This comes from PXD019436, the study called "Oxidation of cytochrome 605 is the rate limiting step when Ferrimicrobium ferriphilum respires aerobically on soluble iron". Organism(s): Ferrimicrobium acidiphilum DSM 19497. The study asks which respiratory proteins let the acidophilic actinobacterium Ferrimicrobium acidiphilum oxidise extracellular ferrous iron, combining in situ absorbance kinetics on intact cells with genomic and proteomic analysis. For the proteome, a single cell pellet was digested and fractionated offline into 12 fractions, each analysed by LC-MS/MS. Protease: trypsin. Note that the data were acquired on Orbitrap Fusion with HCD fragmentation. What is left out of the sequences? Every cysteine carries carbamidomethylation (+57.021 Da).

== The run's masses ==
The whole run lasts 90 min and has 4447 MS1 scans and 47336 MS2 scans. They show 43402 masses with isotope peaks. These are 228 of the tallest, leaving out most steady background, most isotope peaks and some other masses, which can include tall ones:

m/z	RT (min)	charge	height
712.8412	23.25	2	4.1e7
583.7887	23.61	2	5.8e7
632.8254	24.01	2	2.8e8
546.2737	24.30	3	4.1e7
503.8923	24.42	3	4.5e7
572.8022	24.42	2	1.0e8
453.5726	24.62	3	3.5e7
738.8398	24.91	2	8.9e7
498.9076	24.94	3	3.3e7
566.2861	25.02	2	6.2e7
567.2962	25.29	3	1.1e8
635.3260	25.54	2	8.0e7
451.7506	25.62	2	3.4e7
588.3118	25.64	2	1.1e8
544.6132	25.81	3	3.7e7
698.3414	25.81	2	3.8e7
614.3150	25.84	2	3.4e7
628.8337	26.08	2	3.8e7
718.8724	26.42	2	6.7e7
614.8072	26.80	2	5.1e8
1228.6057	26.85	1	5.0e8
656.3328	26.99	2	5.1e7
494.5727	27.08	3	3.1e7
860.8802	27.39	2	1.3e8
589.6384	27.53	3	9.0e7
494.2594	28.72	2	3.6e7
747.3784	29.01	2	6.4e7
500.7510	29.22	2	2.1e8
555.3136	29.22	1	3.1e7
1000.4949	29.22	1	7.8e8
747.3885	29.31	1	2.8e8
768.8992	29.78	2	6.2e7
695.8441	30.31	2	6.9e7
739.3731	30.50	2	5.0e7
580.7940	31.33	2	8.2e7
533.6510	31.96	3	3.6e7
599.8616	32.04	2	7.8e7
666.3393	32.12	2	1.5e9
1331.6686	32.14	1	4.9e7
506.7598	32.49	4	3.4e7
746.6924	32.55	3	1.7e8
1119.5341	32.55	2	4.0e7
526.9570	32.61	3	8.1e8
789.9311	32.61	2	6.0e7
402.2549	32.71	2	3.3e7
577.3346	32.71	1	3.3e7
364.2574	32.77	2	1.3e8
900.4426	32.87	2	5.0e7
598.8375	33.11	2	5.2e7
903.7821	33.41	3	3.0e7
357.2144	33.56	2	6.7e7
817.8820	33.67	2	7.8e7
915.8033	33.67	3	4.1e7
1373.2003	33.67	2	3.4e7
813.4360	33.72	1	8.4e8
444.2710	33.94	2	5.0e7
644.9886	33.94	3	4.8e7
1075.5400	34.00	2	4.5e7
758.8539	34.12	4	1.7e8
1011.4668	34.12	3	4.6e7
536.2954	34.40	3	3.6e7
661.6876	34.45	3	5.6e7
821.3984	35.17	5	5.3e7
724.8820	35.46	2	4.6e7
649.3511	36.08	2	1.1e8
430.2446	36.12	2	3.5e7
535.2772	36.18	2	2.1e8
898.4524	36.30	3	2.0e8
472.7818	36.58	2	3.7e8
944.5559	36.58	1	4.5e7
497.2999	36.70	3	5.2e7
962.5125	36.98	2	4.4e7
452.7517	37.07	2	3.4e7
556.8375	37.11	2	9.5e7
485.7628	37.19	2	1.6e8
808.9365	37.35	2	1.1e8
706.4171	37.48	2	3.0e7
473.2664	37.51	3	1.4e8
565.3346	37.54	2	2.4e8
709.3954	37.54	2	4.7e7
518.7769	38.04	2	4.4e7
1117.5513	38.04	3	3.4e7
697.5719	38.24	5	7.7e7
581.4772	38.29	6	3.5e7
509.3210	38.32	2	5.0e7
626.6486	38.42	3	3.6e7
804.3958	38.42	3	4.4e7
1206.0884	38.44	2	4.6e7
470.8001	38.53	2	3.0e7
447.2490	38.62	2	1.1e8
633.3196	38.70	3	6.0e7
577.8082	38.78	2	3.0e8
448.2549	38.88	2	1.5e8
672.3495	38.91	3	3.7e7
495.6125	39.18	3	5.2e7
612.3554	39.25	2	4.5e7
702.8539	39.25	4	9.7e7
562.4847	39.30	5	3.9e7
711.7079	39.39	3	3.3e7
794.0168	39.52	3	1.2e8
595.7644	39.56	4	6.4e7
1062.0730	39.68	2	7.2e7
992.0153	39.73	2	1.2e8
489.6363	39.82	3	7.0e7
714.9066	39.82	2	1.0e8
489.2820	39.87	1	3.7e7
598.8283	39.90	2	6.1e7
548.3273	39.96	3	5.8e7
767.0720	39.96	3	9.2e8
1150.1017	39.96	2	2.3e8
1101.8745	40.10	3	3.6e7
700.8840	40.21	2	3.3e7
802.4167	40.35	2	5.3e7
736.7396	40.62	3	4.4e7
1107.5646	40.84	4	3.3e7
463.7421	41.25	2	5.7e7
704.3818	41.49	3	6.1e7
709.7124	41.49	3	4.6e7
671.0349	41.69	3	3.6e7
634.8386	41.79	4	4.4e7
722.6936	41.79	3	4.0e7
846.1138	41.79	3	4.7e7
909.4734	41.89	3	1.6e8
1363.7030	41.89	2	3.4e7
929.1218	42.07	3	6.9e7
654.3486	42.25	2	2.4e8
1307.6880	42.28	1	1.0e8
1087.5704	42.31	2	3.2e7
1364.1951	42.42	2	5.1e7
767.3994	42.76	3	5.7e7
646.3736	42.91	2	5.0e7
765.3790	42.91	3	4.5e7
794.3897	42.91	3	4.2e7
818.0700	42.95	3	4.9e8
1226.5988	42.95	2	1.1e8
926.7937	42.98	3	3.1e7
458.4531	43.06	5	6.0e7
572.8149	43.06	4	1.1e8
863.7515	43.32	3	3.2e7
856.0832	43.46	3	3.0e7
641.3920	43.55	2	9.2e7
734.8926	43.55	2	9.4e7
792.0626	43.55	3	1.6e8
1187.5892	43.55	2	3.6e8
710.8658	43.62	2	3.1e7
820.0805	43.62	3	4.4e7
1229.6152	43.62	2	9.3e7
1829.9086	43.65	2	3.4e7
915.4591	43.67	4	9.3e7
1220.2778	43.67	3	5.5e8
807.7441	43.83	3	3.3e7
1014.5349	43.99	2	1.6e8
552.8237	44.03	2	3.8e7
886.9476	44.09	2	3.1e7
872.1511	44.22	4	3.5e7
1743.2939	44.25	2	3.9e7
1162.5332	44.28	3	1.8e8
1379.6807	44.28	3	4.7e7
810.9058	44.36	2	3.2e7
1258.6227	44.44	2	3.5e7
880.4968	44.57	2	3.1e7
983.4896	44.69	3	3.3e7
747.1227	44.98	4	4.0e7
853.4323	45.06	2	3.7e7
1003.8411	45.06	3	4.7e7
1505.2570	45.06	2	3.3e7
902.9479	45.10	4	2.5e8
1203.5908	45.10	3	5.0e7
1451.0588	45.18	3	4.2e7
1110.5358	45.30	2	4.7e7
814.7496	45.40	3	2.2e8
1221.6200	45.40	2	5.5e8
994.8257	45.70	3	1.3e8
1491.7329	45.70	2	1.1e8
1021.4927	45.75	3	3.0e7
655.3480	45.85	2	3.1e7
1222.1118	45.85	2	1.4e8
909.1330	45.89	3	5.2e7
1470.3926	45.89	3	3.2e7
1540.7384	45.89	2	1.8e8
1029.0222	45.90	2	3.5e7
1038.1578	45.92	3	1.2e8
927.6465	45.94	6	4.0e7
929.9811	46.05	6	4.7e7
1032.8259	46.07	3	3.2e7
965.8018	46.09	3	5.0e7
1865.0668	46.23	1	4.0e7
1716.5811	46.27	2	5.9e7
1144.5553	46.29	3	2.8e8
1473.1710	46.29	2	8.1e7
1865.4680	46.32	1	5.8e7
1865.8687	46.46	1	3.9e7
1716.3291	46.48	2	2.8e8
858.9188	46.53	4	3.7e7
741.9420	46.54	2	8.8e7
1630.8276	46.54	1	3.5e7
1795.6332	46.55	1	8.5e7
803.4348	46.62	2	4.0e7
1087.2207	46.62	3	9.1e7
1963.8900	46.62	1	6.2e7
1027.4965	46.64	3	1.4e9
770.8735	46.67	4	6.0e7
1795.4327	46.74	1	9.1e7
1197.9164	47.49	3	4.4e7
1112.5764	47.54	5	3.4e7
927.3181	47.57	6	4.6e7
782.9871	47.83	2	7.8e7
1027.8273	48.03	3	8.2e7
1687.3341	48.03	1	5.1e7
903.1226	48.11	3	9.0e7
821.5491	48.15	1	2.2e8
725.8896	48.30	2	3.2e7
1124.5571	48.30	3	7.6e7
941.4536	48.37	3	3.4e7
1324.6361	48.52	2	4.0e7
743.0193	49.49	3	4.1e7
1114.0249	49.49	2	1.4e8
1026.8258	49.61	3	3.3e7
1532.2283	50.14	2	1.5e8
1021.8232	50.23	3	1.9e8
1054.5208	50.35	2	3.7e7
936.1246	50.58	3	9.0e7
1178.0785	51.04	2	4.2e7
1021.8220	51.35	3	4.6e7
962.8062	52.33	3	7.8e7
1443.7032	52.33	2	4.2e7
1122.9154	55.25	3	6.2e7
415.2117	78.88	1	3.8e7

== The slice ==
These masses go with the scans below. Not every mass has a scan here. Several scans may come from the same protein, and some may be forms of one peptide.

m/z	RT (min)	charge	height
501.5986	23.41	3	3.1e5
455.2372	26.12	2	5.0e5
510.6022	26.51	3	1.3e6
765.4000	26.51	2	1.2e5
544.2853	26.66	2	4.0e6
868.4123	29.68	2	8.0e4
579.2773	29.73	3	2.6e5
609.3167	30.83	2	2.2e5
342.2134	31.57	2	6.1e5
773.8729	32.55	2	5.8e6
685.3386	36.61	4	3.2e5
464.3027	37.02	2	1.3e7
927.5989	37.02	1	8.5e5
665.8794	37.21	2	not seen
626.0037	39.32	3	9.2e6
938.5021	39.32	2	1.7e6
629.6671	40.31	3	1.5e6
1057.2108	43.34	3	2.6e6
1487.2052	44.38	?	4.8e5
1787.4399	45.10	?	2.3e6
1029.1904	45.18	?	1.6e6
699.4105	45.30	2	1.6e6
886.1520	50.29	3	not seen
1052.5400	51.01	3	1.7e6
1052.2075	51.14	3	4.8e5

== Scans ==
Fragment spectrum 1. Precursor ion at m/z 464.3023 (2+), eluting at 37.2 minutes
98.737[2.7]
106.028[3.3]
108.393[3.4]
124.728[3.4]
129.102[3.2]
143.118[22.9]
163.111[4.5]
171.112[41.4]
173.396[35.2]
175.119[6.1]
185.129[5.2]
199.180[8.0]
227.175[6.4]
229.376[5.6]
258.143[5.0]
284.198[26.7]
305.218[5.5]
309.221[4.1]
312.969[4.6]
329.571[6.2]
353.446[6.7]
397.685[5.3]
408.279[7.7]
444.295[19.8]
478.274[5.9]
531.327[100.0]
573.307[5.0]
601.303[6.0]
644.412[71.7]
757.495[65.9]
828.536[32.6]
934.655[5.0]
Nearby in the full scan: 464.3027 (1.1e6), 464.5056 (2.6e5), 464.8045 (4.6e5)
Interpreted peaks: 175.119 y1 +R; 444.295 y4 +GVL; 531.327 y5 +S; 644.412 y6 +L; 757.495 y7 +L; 828.536 y8 +A; 171.112 b2 +VA; 284.198 b3 +L; 143.118 a2; 185.129 int. AL; 199.180 int. LL-CO; 227.175 int. LL
Proposed peptide: VALLSGVLR - almost certain, 99%
Source protein: AAA ATPase forming ring-shaped complexes (mpa, A0A0D8FXC0)

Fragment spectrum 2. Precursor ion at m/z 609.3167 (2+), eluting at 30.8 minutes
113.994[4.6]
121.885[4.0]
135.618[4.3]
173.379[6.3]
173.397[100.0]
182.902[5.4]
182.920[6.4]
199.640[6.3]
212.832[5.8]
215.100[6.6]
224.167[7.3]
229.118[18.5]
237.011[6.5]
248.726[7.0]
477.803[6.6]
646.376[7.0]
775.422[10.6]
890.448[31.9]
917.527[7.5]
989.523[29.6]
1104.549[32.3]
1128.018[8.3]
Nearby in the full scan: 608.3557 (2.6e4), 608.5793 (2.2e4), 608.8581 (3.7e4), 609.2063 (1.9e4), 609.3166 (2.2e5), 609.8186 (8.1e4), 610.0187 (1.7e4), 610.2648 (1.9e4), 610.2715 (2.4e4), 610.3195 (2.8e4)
Interpreted peaks: 646.376 y6; 775.422 y7 +E; 890.448 y8 +N[+0.9840]; 989.523 y9 +V; 1104.549 y10 +D; 229.118 b2 +ID
Proposed peptide: IDVN[+0.9840]EESGLIK - almost certain, 99%
Source protein: Gamma-glutamylputrescine oxidoreductase (puuB1, A0A0D8FYB6)

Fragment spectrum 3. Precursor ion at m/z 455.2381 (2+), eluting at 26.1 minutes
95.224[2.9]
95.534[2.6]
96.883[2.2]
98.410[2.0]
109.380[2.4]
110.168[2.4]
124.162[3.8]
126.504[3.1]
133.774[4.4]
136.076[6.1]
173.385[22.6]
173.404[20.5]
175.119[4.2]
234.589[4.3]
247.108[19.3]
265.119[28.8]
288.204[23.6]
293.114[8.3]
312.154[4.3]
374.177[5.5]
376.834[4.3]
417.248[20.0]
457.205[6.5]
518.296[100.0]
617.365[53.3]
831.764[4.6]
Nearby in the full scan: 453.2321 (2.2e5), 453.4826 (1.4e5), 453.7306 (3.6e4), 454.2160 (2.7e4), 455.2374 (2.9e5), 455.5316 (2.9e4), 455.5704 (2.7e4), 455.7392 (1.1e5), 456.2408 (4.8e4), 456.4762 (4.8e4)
Interpreted peaks: 175.119 y1 +R; 288.204 y2 +L; 417.248 y3 +E; 518.296 y4 +T; 617.365 y5 +V; 293.114 b2 +EY; 374.177 b3-H2O; 265.119 a2; 136.076 immonium Y
Proposed peptide: EYVTELR - almost certain, 99%
Source protein: Aspartyl/glutamyl-tRNA(Asn/Gln) amidotransferase subunit B (gatB, A0A0D8FYL8)

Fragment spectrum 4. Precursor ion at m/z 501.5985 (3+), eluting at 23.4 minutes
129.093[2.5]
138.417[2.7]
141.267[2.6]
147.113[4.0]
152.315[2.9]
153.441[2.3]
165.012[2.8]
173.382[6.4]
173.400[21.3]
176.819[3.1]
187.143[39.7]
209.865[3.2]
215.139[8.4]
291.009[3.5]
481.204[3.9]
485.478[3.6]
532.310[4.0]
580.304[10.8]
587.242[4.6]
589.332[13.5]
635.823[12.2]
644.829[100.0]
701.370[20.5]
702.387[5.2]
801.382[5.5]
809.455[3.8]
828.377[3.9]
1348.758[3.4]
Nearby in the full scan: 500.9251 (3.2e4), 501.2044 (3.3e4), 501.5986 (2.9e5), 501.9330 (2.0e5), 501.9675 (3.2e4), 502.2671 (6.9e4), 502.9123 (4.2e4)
Interpreted peaks: 147.113 y1 +K; 532.310 y5; 589.332 y6 +G; 580.304 y11^2; 644.829 y12^2 +E; 701.370 y13^2 +L; 215.139 b2 +TL; 801.382 b7; 635.823 y12-H2O^2; 187.143 a2
Proposed peptide: TLEDRGELGASQVK - almost certain, 99%
Source protein: Aspartyl/glutamyl-tRNA(Asn/Gln) amidotransferase subunit B (gatB, A0A0D8FYL8)

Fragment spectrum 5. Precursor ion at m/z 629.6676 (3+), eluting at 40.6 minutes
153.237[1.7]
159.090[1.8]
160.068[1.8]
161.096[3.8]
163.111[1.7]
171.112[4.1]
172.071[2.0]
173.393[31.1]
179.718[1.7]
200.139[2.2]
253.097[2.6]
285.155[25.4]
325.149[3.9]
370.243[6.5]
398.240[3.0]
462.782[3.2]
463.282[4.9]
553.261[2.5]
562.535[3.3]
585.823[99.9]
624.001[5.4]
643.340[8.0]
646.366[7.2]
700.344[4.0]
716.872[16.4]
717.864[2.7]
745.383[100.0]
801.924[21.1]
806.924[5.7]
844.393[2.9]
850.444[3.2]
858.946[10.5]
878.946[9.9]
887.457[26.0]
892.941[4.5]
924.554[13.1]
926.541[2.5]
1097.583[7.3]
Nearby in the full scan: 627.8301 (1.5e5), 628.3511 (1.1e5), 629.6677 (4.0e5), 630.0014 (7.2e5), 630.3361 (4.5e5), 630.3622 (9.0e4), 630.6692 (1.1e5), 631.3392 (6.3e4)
Interpreted peaks: 646.366 y6; 585.823 y11^2; 643.340 y12^2 +D; 716.872 y13^2 +F; 745.383 y14^2 +G; 801.924 y15^2 +L; 858.946 y16^2 +N; 887.457 y17^2 +G; 171.112 b2 +LG; 285.155 b3 +N; 398.240 b4 +L; 878.946 y17-NH3^2; 370.243 a4; 172.071 int. GN
Proposed peptide: LGNLGFDPGRVDGIFGPR - highly likely, 90%
Source protein: N-acetylmuramoyl-L-alanine amidase CwlA (cwlA, A0A0D8FU26)

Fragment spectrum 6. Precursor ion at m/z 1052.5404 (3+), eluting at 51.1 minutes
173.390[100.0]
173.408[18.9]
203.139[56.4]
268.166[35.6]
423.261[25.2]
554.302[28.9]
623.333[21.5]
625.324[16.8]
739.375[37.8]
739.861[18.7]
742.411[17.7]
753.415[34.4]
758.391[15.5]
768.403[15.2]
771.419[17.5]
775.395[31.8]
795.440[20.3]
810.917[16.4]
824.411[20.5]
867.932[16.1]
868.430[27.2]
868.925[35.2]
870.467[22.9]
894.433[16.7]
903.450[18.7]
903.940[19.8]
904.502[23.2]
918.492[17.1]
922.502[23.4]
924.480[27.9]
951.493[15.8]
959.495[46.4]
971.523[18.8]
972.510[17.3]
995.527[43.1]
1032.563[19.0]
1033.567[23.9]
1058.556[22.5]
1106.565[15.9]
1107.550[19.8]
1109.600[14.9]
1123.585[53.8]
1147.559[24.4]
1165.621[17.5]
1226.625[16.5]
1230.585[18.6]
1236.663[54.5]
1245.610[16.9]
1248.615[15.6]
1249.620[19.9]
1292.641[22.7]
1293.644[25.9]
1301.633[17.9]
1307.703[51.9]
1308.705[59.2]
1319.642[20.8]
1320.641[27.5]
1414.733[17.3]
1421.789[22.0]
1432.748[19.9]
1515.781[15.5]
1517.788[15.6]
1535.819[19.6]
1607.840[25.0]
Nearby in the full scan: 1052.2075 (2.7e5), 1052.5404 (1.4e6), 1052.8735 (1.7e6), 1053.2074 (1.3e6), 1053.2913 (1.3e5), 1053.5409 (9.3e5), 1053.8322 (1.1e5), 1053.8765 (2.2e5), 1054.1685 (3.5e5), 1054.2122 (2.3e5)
Interpreted peaks: 423.261 y3 +YLK; 554.302 y4 +M; 795.440 y6 +QI; 924.480 y7 +E; 995.527 y8 +A; 1123.585 y9 +Q; 1236.663 y10 +I; 1307.703 y11 +A; 1535.819 y13 +DI; 768.403 y13^2; 623.333 b5; 904.502 b8 +PLA; 1032.563 b9 +Q; 1292.641 b11 +MQ[+0.9840]; 739.375 b13^2 +GQ; 867.932 b16^2 +AAD; 1106.565 y9-NH3; 1517.788 y13-H2O; 1107.550 b21-NH3^2; 868.430 b16^2 isotope; 868.925 b16^2 2nd isotope; 1033.567 b9 isotope; 1293.644 b11 isotope; 1308.705 y11 isotope
Proposed peptide: ILMHQPLAQMQ[+0.9840]GQAADIAIQAEQIMYLK picked at isotope +1 - highly likely, 85%
Source protein: ATP-dependent Clp protease proteolytic subunit (clpP1, A0A0D8FVW7)

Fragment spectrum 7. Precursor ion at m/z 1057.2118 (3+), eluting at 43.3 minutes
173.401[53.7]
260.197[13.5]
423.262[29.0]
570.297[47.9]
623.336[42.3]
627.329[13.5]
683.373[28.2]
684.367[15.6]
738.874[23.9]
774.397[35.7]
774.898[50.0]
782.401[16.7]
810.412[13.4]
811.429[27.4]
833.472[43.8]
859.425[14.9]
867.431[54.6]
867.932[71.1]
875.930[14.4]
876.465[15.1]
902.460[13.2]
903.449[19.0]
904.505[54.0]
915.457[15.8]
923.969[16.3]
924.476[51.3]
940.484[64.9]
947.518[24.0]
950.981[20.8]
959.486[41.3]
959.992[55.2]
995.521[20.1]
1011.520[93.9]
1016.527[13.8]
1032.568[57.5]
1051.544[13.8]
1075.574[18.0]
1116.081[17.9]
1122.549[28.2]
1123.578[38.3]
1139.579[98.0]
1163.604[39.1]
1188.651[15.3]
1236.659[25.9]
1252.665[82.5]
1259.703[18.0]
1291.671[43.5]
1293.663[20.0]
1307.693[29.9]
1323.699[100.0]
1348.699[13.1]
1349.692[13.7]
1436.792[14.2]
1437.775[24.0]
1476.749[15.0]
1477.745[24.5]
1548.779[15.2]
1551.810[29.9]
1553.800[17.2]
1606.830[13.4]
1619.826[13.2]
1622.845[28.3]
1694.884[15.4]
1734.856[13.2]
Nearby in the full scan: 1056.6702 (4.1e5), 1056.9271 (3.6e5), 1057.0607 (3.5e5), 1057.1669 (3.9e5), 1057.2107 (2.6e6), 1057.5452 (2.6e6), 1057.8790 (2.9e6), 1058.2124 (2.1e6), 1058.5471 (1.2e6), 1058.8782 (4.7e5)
Interpreted peaks: 260.197 y2 +LK; 423.262 y3 +Y; 570.297 y4 +M[+15.9949]; 683.373 y5 +I; 940.484 y7 +EQ; 1011.520 y8 +A; 1139.579 y9 +Q; 1252.665 y10 +I; 1323.699 y11 +A; 1436.792 y12 +I; 1551.810 y13 +D; 1622.845 y14 +A; 623.336 b5; 833.472 b7 +PL; 904.505 b8 +A; 1032.568 b9 +Q; 1163.604 b10 +M; 1291.671 b11 +Q; 1348.699 b12 +G; 1476.749 b13 +Q; 738.874 b13^2; 774.397 b14^2 +A; 867.431 b16^2 +AD; 923.969 b17^2 +I; 959.486 b18^2 +A; 947.518 y8-CH4SO; 1075.574 y9-CH4SO; 1122.549 y9-NH3; 1259.703 y11-CH4SO; 902.460 y16-H2O^2; 915.457 b17-NH3^2; 950.981 b18-NH3^2; 1051.544 parent-NH3^3; 774.898 b14^2 isotope; 867.932 b16^2 isotope; 959.992 b18^2 isotope; 1349.692 b12 isotope; 1477.745 b13 isotope
Proposed peptide: ILMHQPLAQMQGQAADIAIQAEQIM[+15.9949]YLK - almost certain, 99%
Source protein: ATP-dependent Clp protease proteolytic subunit (clpP1, A0A0D8FVW7)

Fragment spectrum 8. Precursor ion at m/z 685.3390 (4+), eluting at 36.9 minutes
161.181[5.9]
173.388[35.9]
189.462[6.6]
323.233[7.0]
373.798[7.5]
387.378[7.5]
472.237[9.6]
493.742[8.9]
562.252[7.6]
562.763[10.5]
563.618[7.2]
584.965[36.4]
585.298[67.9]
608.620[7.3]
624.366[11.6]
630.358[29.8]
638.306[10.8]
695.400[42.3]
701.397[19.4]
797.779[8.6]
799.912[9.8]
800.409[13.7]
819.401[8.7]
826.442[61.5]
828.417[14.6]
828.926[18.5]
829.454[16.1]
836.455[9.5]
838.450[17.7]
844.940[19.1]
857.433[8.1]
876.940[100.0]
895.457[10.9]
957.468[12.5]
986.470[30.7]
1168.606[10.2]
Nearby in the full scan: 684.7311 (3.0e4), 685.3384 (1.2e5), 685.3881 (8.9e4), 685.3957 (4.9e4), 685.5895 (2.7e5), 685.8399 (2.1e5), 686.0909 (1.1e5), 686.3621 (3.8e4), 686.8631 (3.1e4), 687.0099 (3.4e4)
Interpreted peaks: 630.358 y6; 701.397 y7 +A; 838.450 y8 +H; 799.912 y15^2; 828.417 y16^2 +G; 876.940 y17^2 +P; 584.965 y17^3; 638.306 y18^3 +C; 624.366 b5; 695.400 b6 +A; 826.442 b7 +M; 986.470 b8 +C; 493.742 b8^2; 819.401 y16-H2O^2; 844.940 y17-CH4SO^2; 585.298 y17^3 isotope; 800.409 y15^2 isotope; 828.926 y16^2 isotope
Proposed peptide: RPAIWAMCPGGM[+15.9949]NISELHAPSLTGR - highly likely, 90%
Source protein: Ycf48-like protein (FEAC_01790, A0A0D8FZ06)

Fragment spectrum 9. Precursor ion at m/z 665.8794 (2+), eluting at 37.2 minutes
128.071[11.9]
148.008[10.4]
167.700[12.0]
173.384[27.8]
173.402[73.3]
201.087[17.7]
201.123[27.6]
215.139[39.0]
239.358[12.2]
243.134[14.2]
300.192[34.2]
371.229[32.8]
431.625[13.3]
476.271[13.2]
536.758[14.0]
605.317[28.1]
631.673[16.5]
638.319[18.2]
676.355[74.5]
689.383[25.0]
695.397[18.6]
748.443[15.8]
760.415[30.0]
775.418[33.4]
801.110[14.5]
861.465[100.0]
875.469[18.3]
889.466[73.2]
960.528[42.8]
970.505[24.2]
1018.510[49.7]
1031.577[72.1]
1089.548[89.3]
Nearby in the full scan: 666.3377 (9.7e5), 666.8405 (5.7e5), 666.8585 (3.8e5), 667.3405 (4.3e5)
Interpreted peaks: 689.383 y6; 760.415 y7 +A; 861.465 y8 +T; 960.528 y9 +V; 1031.577 y10 +A; 201.123 b2 +SL; 300.192 b3 +V; 371.229 b4 +A
Proposed peptide: SLVAVTACGLAIR - almost certain, 99%
Source protein: Ycf48-like protein (FEAC_01790, A0A0D8FZ06)
Probably co-isolated: ELAENVAESLEK [z=2] - 243.134 b2; 476.271 y4; 605.317 y5; 676.355 y6; 775.418 y7; 889.466 y8; 1018.510 y9; 1089.548 y10

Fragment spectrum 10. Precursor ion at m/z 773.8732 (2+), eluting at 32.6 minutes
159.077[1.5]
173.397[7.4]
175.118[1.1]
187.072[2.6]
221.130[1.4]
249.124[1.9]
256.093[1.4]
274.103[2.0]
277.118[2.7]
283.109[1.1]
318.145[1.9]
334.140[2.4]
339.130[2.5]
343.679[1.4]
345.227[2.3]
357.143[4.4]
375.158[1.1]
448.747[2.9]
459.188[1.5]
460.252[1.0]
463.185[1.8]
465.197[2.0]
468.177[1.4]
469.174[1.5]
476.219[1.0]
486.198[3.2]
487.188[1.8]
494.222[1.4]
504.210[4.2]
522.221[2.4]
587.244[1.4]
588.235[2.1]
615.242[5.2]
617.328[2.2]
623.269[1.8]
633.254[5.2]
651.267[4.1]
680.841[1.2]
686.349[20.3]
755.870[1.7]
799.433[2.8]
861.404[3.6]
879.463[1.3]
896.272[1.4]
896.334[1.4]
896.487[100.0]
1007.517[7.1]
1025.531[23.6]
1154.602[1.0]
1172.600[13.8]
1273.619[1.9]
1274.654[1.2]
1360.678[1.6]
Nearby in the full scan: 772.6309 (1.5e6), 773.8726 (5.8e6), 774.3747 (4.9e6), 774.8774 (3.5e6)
Interpreted peaks: 175.118 y1 +R; 345.227 y3 +AV; 460.252 y4 +D; 686.349 y6 +PE; 799.433 y7 +L; 896.487 y8 +P; 448.747 y8^2; 1025.531 y9 +E; 1172.600 y10 +F; 1360.678 y12 +ST; 680.841 y12^2; 187.072 b2 +GE; 274.103 b3 +S; 522.221 b5 +TF; 651.267 b6 +E; 861.404 b8 +PL; 879.463 y8-NH3; 1007.517 y9-H2O; 256.093 b3-H2O; 357.143 b4-H2O; 504.210 b5-H2O; 633.254 b6-H2O; 159.077 a2; 623.269 a6; 221.130 int. TF-CO; 249.124 int. TF; 277.118 int. FE; 465.197 int. ESTF
Proposed peptide: GESTFEPLPEDAVR - almost certain, 99%
Source protein: AFG1-like ATPase (FEAC_00760, A0A0D8FYH3)

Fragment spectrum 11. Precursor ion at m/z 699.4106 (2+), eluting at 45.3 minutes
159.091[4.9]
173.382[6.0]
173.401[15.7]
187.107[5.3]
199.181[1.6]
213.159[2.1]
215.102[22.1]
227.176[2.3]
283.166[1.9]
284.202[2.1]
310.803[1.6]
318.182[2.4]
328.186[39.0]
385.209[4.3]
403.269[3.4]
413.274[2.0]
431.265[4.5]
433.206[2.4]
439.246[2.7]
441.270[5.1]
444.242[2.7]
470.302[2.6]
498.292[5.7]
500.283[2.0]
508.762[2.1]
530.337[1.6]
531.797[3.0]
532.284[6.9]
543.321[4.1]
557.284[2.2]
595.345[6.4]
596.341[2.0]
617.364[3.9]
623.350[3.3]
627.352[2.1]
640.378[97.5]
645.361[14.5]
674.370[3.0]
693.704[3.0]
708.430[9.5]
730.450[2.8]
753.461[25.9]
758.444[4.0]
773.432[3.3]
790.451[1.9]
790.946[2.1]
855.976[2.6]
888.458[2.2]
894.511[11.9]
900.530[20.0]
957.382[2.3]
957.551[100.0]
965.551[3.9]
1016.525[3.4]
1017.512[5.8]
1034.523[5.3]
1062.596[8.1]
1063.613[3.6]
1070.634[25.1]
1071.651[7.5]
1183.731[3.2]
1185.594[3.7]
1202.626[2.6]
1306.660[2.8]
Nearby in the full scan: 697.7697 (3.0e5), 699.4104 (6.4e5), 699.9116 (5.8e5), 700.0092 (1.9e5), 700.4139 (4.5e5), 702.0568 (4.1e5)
Interpreted peaks: 543.321 y5; 640.378 y6 +P; 753.461 y7 +L; 900.530 y8 +F; 957.551 y9 +G; 1070.634 y10 +I; 215.102 b2 +DV; 328.186 b3 +L; 441.270 b4 +I; 498.292 b5 +G; 645.361 b6 +F; 758.444 b7 +L; 623.350 y6-NH3; 627.352 b6-H2O; 187.107 a2; 413.274 a4; 617.364 a6; 730.450 a7; 199.181 int. LI-CO; 213.159 int. VL; 227.176 int. LI; 318.182 int. IGF; 431.265 int. LIGF
Proposed peptide: DVLIGFLPPSALR - almost certain, 99%
Source protein: Glycine transporter domain-containing protein (FEAC_24140, A0A0D8FSE0)
Probably co-isolated: QALQHLVDQPAWITSFLK [z=3] - 595.345 y5; 708.430 y6; 894.511 y7; 965.551 y8; 1062.596 y9

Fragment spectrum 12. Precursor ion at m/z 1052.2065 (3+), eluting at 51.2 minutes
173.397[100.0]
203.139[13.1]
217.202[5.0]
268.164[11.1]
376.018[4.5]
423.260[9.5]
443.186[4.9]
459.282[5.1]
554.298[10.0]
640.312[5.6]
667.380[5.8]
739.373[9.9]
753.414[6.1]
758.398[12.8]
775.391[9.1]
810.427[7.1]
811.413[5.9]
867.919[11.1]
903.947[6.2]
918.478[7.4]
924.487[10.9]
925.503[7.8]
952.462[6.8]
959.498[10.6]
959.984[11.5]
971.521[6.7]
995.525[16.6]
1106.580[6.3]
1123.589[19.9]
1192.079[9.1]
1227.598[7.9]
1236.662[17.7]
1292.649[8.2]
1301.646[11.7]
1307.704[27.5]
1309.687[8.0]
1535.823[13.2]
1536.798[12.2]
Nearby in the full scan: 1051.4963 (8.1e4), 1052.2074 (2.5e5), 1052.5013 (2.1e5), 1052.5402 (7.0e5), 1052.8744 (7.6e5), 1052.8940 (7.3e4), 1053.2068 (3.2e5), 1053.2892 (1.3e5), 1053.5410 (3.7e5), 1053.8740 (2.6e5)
Interpreted peaks: 423.260 y3 +YLK; 554.298 y4 +M; 667.380 y5 +I; 924.487 y7 +EQ; 995.525 y8 +A; 1123.589 y9 +Q; 1236.662 y10 +I; 1307.704 y11 +A; 1535.823 y13 +DI; 1292.649 b11; 739.373 b13^2 +GQ; 867.919 b16^2 +AAD; 959.984 b18^2 +IA
Proposed peptide: ILMHQPLAQMQ[+0.9840]GQAADIAIQAEQIMYLK - less likely, 30%; alternatively ILMHQ[+0.9840]PLAQMQGQAADIAIQAEQIMYLK - less likely, 25%; alternatively ILMHQPLAQ[+0.9840]MQGQAADIAIQAEQIMYLK - less likely, 25%
These differ only in where the modification sits.
Source protein: ATP-dependent Clp protease proteolytic subunit (clpP1, A0A0D8FVW7)

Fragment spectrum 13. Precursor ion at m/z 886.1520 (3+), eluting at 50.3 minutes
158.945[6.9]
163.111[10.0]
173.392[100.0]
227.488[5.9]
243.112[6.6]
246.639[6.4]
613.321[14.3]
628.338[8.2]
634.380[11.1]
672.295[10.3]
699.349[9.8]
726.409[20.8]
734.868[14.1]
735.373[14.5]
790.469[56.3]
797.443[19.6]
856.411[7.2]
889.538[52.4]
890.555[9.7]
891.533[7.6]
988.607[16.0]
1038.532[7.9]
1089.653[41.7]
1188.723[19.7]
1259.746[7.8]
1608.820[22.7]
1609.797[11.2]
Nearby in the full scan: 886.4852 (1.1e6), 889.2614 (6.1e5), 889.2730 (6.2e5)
Interpreted peaks: 634.380 y6; 790.469 y8 +GV; 889.538 y9 +V; 988.607 y10 +V; 1089.653 y11 +T; 1188.723 y12 +V; 613.321 b6; 726.409 b7 +L; 797.443 b8 +A; 243.112 int. NQ
Proposed peptide: VAEALELADSGVNQAVTVVGVATTLTK - highly likely, 90%
Source protein: DNA polymerase III subunit alpha (dnaE, A0A0D8FRC1)

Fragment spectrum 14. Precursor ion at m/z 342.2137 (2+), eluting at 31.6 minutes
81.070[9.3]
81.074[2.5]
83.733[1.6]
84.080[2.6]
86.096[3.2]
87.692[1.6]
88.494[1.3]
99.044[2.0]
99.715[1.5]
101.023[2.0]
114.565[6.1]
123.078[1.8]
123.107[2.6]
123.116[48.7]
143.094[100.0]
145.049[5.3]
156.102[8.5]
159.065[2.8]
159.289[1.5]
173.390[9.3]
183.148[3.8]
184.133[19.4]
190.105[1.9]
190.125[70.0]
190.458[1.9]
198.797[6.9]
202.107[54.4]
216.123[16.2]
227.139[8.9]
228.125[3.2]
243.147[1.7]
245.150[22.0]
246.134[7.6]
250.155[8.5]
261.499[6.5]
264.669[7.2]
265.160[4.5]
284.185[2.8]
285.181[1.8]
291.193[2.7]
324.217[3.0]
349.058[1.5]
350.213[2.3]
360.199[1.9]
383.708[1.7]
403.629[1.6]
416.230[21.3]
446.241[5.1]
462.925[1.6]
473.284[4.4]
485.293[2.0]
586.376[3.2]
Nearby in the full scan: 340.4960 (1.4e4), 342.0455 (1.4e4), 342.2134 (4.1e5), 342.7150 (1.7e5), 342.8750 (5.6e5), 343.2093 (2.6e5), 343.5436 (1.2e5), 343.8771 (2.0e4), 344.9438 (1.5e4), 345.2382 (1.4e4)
Interpreted peaks: 473.284 y5; 586.376 y6 +I; 250.155 b3-H2O; 183.148 a2; 86.096 immonium L/I
Proposed peptide: PIGAIGR - less likely, 35%
Source protein: 6-aminohexanoate-cyclic-dimer hydrolase (nylA2, A0A0D8FW29), if the peptide is right

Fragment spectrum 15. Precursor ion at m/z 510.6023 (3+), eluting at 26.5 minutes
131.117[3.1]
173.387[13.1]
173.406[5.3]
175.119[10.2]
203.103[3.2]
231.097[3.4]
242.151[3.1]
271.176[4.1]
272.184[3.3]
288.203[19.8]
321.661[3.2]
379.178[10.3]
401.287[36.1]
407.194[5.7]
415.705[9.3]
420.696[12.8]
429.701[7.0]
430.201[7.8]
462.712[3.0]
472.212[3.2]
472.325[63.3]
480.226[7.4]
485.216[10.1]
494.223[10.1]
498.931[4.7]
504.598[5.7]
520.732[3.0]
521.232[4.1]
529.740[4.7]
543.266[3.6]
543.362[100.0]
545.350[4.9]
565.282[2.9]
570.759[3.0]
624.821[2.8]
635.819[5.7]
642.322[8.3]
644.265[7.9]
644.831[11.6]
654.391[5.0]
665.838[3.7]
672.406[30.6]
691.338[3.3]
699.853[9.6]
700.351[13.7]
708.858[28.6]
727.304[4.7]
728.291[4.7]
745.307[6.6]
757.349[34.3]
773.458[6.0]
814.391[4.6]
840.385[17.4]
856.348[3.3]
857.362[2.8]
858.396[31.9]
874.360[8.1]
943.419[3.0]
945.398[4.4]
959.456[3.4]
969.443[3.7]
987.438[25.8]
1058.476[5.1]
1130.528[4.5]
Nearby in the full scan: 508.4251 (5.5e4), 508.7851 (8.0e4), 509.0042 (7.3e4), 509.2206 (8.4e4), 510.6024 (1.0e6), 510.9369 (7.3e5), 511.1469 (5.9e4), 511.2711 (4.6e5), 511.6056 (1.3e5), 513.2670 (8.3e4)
Interpreted peaks: 175.119 y1 +R; 288.203 y2 +L; 401.287 y3 +I; 472.325 y4 +A; 543.362 y5 +A; 272.184 y5^2; 672.406 y6 +E; 773.458 y7 +T; 644.831 y11^2; 708.858 y12^2 +Q; 242.151 b2 +IQ; 642.322 b5 +RED; 321.661 b5^2; 757.349 b6 +D; 379.178 b6^2; 858.396 b7 +T; 429.701 b7^2; 987.438 b8 +E; 494.223 b8^2; 1058.476 b9 +A; 529.740 b9^2; 271.176 y2-NH3; 654.391 y6-H2O; 635.819 y11-H2O^2; 699.853 y12-H2O^2; 700.351 y12-NH3^2; 840.385 b7-H2O; 420.696 b7-H2O^2; 485.216 b8-H2O^2; 520.732 b9-H2O^2; 521.232 b9-NH3^2; 504.598 parent-H2O^3; 203.103 int. TE-CO; 231.097 int. TE
Proposed peptide: IQREDDTEAAILR - almost certain, 99%
Source protein: Adenylate kinase (adk, A0A0D8FWU5)

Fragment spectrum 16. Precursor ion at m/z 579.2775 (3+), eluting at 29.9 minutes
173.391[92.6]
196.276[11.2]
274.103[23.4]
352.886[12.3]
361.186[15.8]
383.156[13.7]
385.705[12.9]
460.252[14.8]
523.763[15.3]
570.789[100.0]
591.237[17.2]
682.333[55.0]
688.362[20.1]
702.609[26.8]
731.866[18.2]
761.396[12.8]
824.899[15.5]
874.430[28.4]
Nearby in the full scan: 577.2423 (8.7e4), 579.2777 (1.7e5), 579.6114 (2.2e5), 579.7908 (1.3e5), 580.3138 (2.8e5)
Interpreted peaks: 361.186 y3 +GER; 523.763 y9^2; 682.333 y12^2 +AM[+15.9949]V; 731.866 y13^2 +V; 824.899 y15^2 +GE; 274.103 b3 +SGE; 591.237 b6 +VAM[+15.9949]
Proposed peptide: SGEVAM[+15.9949]VKDVLDDGER - highly likely, 90%
Source protein: AAA ATPase forming ring-shaped complexes (mpa, A0A0D8FXC0)

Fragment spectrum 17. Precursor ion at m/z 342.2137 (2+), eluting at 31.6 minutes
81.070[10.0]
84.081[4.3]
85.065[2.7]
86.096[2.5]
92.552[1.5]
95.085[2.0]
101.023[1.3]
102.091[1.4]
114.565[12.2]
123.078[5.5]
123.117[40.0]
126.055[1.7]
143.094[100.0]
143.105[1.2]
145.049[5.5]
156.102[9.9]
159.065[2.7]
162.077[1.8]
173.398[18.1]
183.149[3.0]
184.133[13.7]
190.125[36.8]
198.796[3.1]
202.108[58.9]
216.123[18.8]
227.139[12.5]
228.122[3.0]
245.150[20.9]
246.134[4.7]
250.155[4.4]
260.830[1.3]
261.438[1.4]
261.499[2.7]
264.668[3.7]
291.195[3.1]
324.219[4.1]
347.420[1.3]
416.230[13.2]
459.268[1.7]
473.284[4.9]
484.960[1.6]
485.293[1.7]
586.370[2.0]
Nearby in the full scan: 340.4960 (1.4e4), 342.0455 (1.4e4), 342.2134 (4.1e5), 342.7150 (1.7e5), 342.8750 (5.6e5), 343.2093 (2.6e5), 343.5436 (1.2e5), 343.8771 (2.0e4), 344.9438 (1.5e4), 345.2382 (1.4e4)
Interpreted peaks: 473.284 y5; 586.370 y6 +I; 250.155 b3-H2O; 183.149 a2; 86.096 immonium L/I
Proposed peptide: PIGAIGR - about even, 45%
Source protein: 6-aminohexanoate-cyclic-dimer hydrolase (nylA2, A0A0D8FW29), if the peptide is right

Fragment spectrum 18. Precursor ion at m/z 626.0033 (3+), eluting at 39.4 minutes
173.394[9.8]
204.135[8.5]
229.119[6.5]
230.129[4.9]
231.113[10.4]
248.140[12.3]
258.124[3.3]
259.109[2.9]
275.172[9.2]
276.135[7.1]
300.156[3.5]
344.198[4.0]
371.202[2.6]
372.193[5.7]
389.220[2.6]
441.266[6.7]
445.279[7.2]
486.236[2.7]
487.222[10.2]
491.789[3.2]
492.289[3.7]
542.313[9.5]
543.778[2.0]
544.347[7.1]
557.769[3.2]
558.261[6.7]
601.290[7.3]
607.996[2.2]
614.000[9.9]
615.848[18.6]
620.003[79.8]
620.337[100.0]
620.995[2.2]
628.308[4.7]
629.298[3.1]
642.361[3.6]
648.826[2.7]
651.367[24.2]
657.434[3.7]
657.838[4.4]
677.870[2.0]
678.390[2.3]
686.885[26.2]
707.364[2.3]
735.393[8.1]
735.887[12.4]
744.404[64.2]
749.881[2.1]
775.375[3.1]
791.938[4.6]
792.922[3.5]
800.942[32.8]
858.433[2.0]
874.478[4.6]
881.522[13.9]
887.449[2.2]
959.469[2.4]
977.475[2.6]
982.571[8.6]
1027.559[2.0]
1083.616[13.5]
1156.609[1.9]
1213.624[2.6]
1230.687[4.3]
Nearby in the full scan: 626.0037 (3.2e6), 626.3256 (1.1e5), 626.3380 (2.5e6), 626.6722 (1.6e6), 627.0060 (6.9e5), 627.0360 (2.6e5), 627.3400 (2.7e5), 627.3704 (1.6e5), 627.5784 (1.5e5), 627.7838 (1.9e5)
Interpreted peaks: 204.135 y2 +GK; 275.172 y3 +A; 445.279 y5 +GL; 544.347 y6 +V; 657.434 y7 +L; 881.522 y9 +HS; 441.266 y9^2; 982.571 y10 +T; 491.789 y10^2; 1083.616 y11 +T; 542.313 y11^2; 1230.687 y12 +F; 615.848 y12^2; 651.367 y13^2 +A; 686.885 y14^2 +A; 744.404 y15^2 +D; 800.942 y16^2 +I; 874.478 y17^2 +F; 276.135 b2 +QF; 389.220 b3 +I; 642.361 y13-H2O^2; 735.393 y15-H2O^2; 791.938 y16-H2O^2; 258.124 b2-H2O; 259.109 b2-NH3; 372.193 b3-NH3; 486.236 b4-H2O; 487.222 b4-NH3; 558.261 b5-NH3; 628.308 b6-H2O; 629.298 b6-NH3; 775.375 b7-H2O; 977.475 b9-H2O; 557.769 b10-H2O^2; 601.290 b11-H2O^2; 707.364 b13-H2O^2; 248.140 a2; 620.003 parent-H2O^3; 229.119 int. ID; 300.156 int. IDA; 492.289 y10^2 isotope; 620.337 parent-H2O^3 isotope
Proposed peptide: QFIDAAFTTHSLVGLAGK - almost certain, 99%
Source protein: Ycf48-like protein (FEAC_01790, A0A0D8FZ06)

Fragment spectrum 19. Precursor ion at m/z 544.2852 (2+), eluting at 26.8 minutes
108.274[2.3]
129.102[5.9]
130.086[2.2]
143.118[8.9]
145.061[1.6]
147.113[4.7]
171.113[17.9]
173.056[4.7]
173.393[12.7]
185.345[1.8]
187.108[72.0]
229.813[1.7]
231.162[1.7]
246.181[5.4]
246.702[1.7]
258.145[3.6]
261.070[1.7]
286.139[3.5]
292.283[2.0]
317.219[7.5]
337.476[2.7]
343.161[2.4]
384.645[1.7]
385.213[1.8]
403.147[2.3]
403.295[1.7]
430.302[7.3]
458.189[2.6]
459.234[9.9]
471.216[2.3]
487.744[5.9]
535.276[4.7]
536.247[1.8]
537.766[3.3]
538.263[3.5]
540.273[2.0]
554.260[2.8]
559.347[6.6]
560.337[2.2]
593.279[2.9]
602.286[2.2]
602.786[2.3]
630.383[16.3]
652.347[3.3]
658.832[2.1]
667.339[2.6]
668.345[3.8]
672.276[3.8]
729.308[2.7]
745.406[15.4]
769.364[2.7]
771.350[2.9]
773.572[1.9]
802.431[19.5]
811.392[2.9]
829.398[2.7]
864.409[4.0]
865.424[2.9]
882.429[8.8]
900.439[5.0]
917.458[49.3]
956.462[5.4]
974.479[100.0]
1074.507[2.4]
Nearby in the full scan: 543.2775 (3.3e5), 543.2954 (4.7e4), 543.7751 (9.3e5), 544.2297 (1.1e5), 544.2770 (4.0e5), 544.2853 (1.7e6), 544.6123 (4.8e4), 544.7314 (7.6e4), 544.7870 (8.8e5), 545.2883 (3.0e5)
Interpreted peaks: 147.113 y1 +K; 246.181 y2 +V; 317.219 y3 +A; 430.302 y4 +L; 559.347 y5 +E; 630.383 y6 +A; 745.406 y7 +D; 802.431 y8 +G; 917.458 y9 +N[+0.9840]; 459.234 y9^2; 974.479 y10 +G; 487.744 y10^2; 171.113 b2 +LG; 286.139 b3 +N[+0.9840]; 343.161 b4 +G; 458.189 b5 +D; 771.350 b8 +AEL; 129.102 y1-H2O; 130.086 y1-NH3; 900.439 y9-NH3; 956.462 y10-H2O; 143.118 a2; 258.145 a3; 535.276 parent-H2O^2; 145.061 int. GN[+0.9840]-CO; 173.056 int. GN[+0.9840]
Proposed peptide: LGN[+0.9840]GDAELAVK - almost certain, 99%
Source protein: AAA ATPase forming ring-shaped complexes (mpa, A0A0D8FXC0)

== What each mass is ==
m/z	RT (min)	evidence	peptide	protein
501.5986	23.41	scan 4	TLEDRGELGASQVK	gatB
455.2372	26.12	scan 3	EYVTELR	gatB
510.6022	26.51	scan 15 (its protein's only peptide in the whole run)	IQREDDTEAAILR	adk (rests on one peptide)
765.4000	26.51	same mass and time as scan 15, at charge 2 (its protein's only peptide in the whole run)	IQREDDTEAAILR	adk (rests on one peptide)
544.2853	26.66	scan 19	LGN[+0.9840]GDAELAVK	mpa
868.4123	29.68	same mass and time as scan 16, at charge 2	SGEVAM[+15.9949]VKDVLDDGER	mpa
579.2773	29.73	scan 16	SGEVAM[+15.9949]VKDVLDDGER	mpa
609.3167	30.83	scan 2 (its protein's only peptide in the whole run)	IDVN[+0.9840]EESGLIK	puuB1 (rests on one peptide)
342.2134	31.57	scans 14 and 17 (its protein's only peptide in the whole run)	PIGAIGR (only a guess)	nylA2, if the peptide is right (rests on one peptide)
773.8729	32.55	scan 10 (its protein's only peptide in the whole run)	GESTFEPLPEDAVR	AFG1-like ATPase (A0A0D8FYH3) (rests on one peptide)
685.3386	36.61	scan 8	RPAIWAMCPGGM[+15.9949]NISELHAPSLTGR	Ycf48-like protein (A0A0D8FZ06)
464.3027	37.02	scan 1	VALLSGVLR	mpa
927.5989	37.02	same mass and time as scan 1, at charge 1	VALLSGVLR	mpa
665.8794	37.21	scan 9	SLVAVTACGLAIR	Ycf48-like protein (A0A0D8FZ06)
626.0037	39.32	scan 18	QFIDAAFTTHSLVGLAGK	Ycf48-like protein (A0A0D8FZ06)
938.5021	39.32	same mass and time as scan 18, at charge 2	QFIDAAFTTHSLVGLAGK	Ycf48-like protein (A0A0D8FZ06)
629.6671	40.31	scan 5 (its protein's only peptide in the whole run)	LGNLGFDPGRVDGIFGPR	cwlA (rests on one peptide)
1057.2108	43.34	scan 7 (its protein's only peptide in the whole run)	ILMHQPLAQMQGQAADIAIQAEQIM[+15.9949]YLK	clpP1 (rests on one peptide)
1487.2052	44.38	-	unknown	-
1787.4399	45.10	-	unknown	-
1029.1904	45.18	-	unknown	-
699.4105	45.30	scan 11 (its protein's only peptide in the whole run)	DVLIGFLPPSALR	Glycine transporter domain-containing protein (A0A0D8FSE0) (rests on one peptide)
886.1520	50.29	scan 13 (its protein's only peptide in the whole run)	VAEALELADSGVNQAVTVVGVATTLTK	dnaE (rests on one peptide)
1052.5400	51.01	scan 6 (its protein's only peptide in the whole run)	ILMHQPLAQMQ[+0.9840]GQAADIAIQAEQIMYLK picked at isotope +1	clpP1 (rests on one peptide)
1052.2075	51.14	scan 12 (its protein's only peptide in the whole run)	ILMHQPLAQMQ[+0.9840]GQAADIAIQAEQIMYLK (site uncertain)	clpP1 (rests on one peptide)

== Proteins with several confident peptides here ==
- Scans 1, 16 and 19: 3 peptides of AAA ATPase forming ring-shaped complexes (mpa, A0A0D8FXC0). These scans cover residues 150-165, 177-185 and 439-449 of its 582 residues.
- Scans 3 and 4: 2 peptides of Aspartyl/glutamyl-tRNA(Asn/Gln) amidotransferase subunit B (gatB, A0A0D8FYL8). These scans cover residues 179-185 and 382-395 of its 487 residues.
- Scans 8, 9 and 18: 3 peptides of Ycf48-like protein (FEAC_01790, A0A0D8FZ06). These scans cover residues 201-218 and 303-340 of its 446 residues.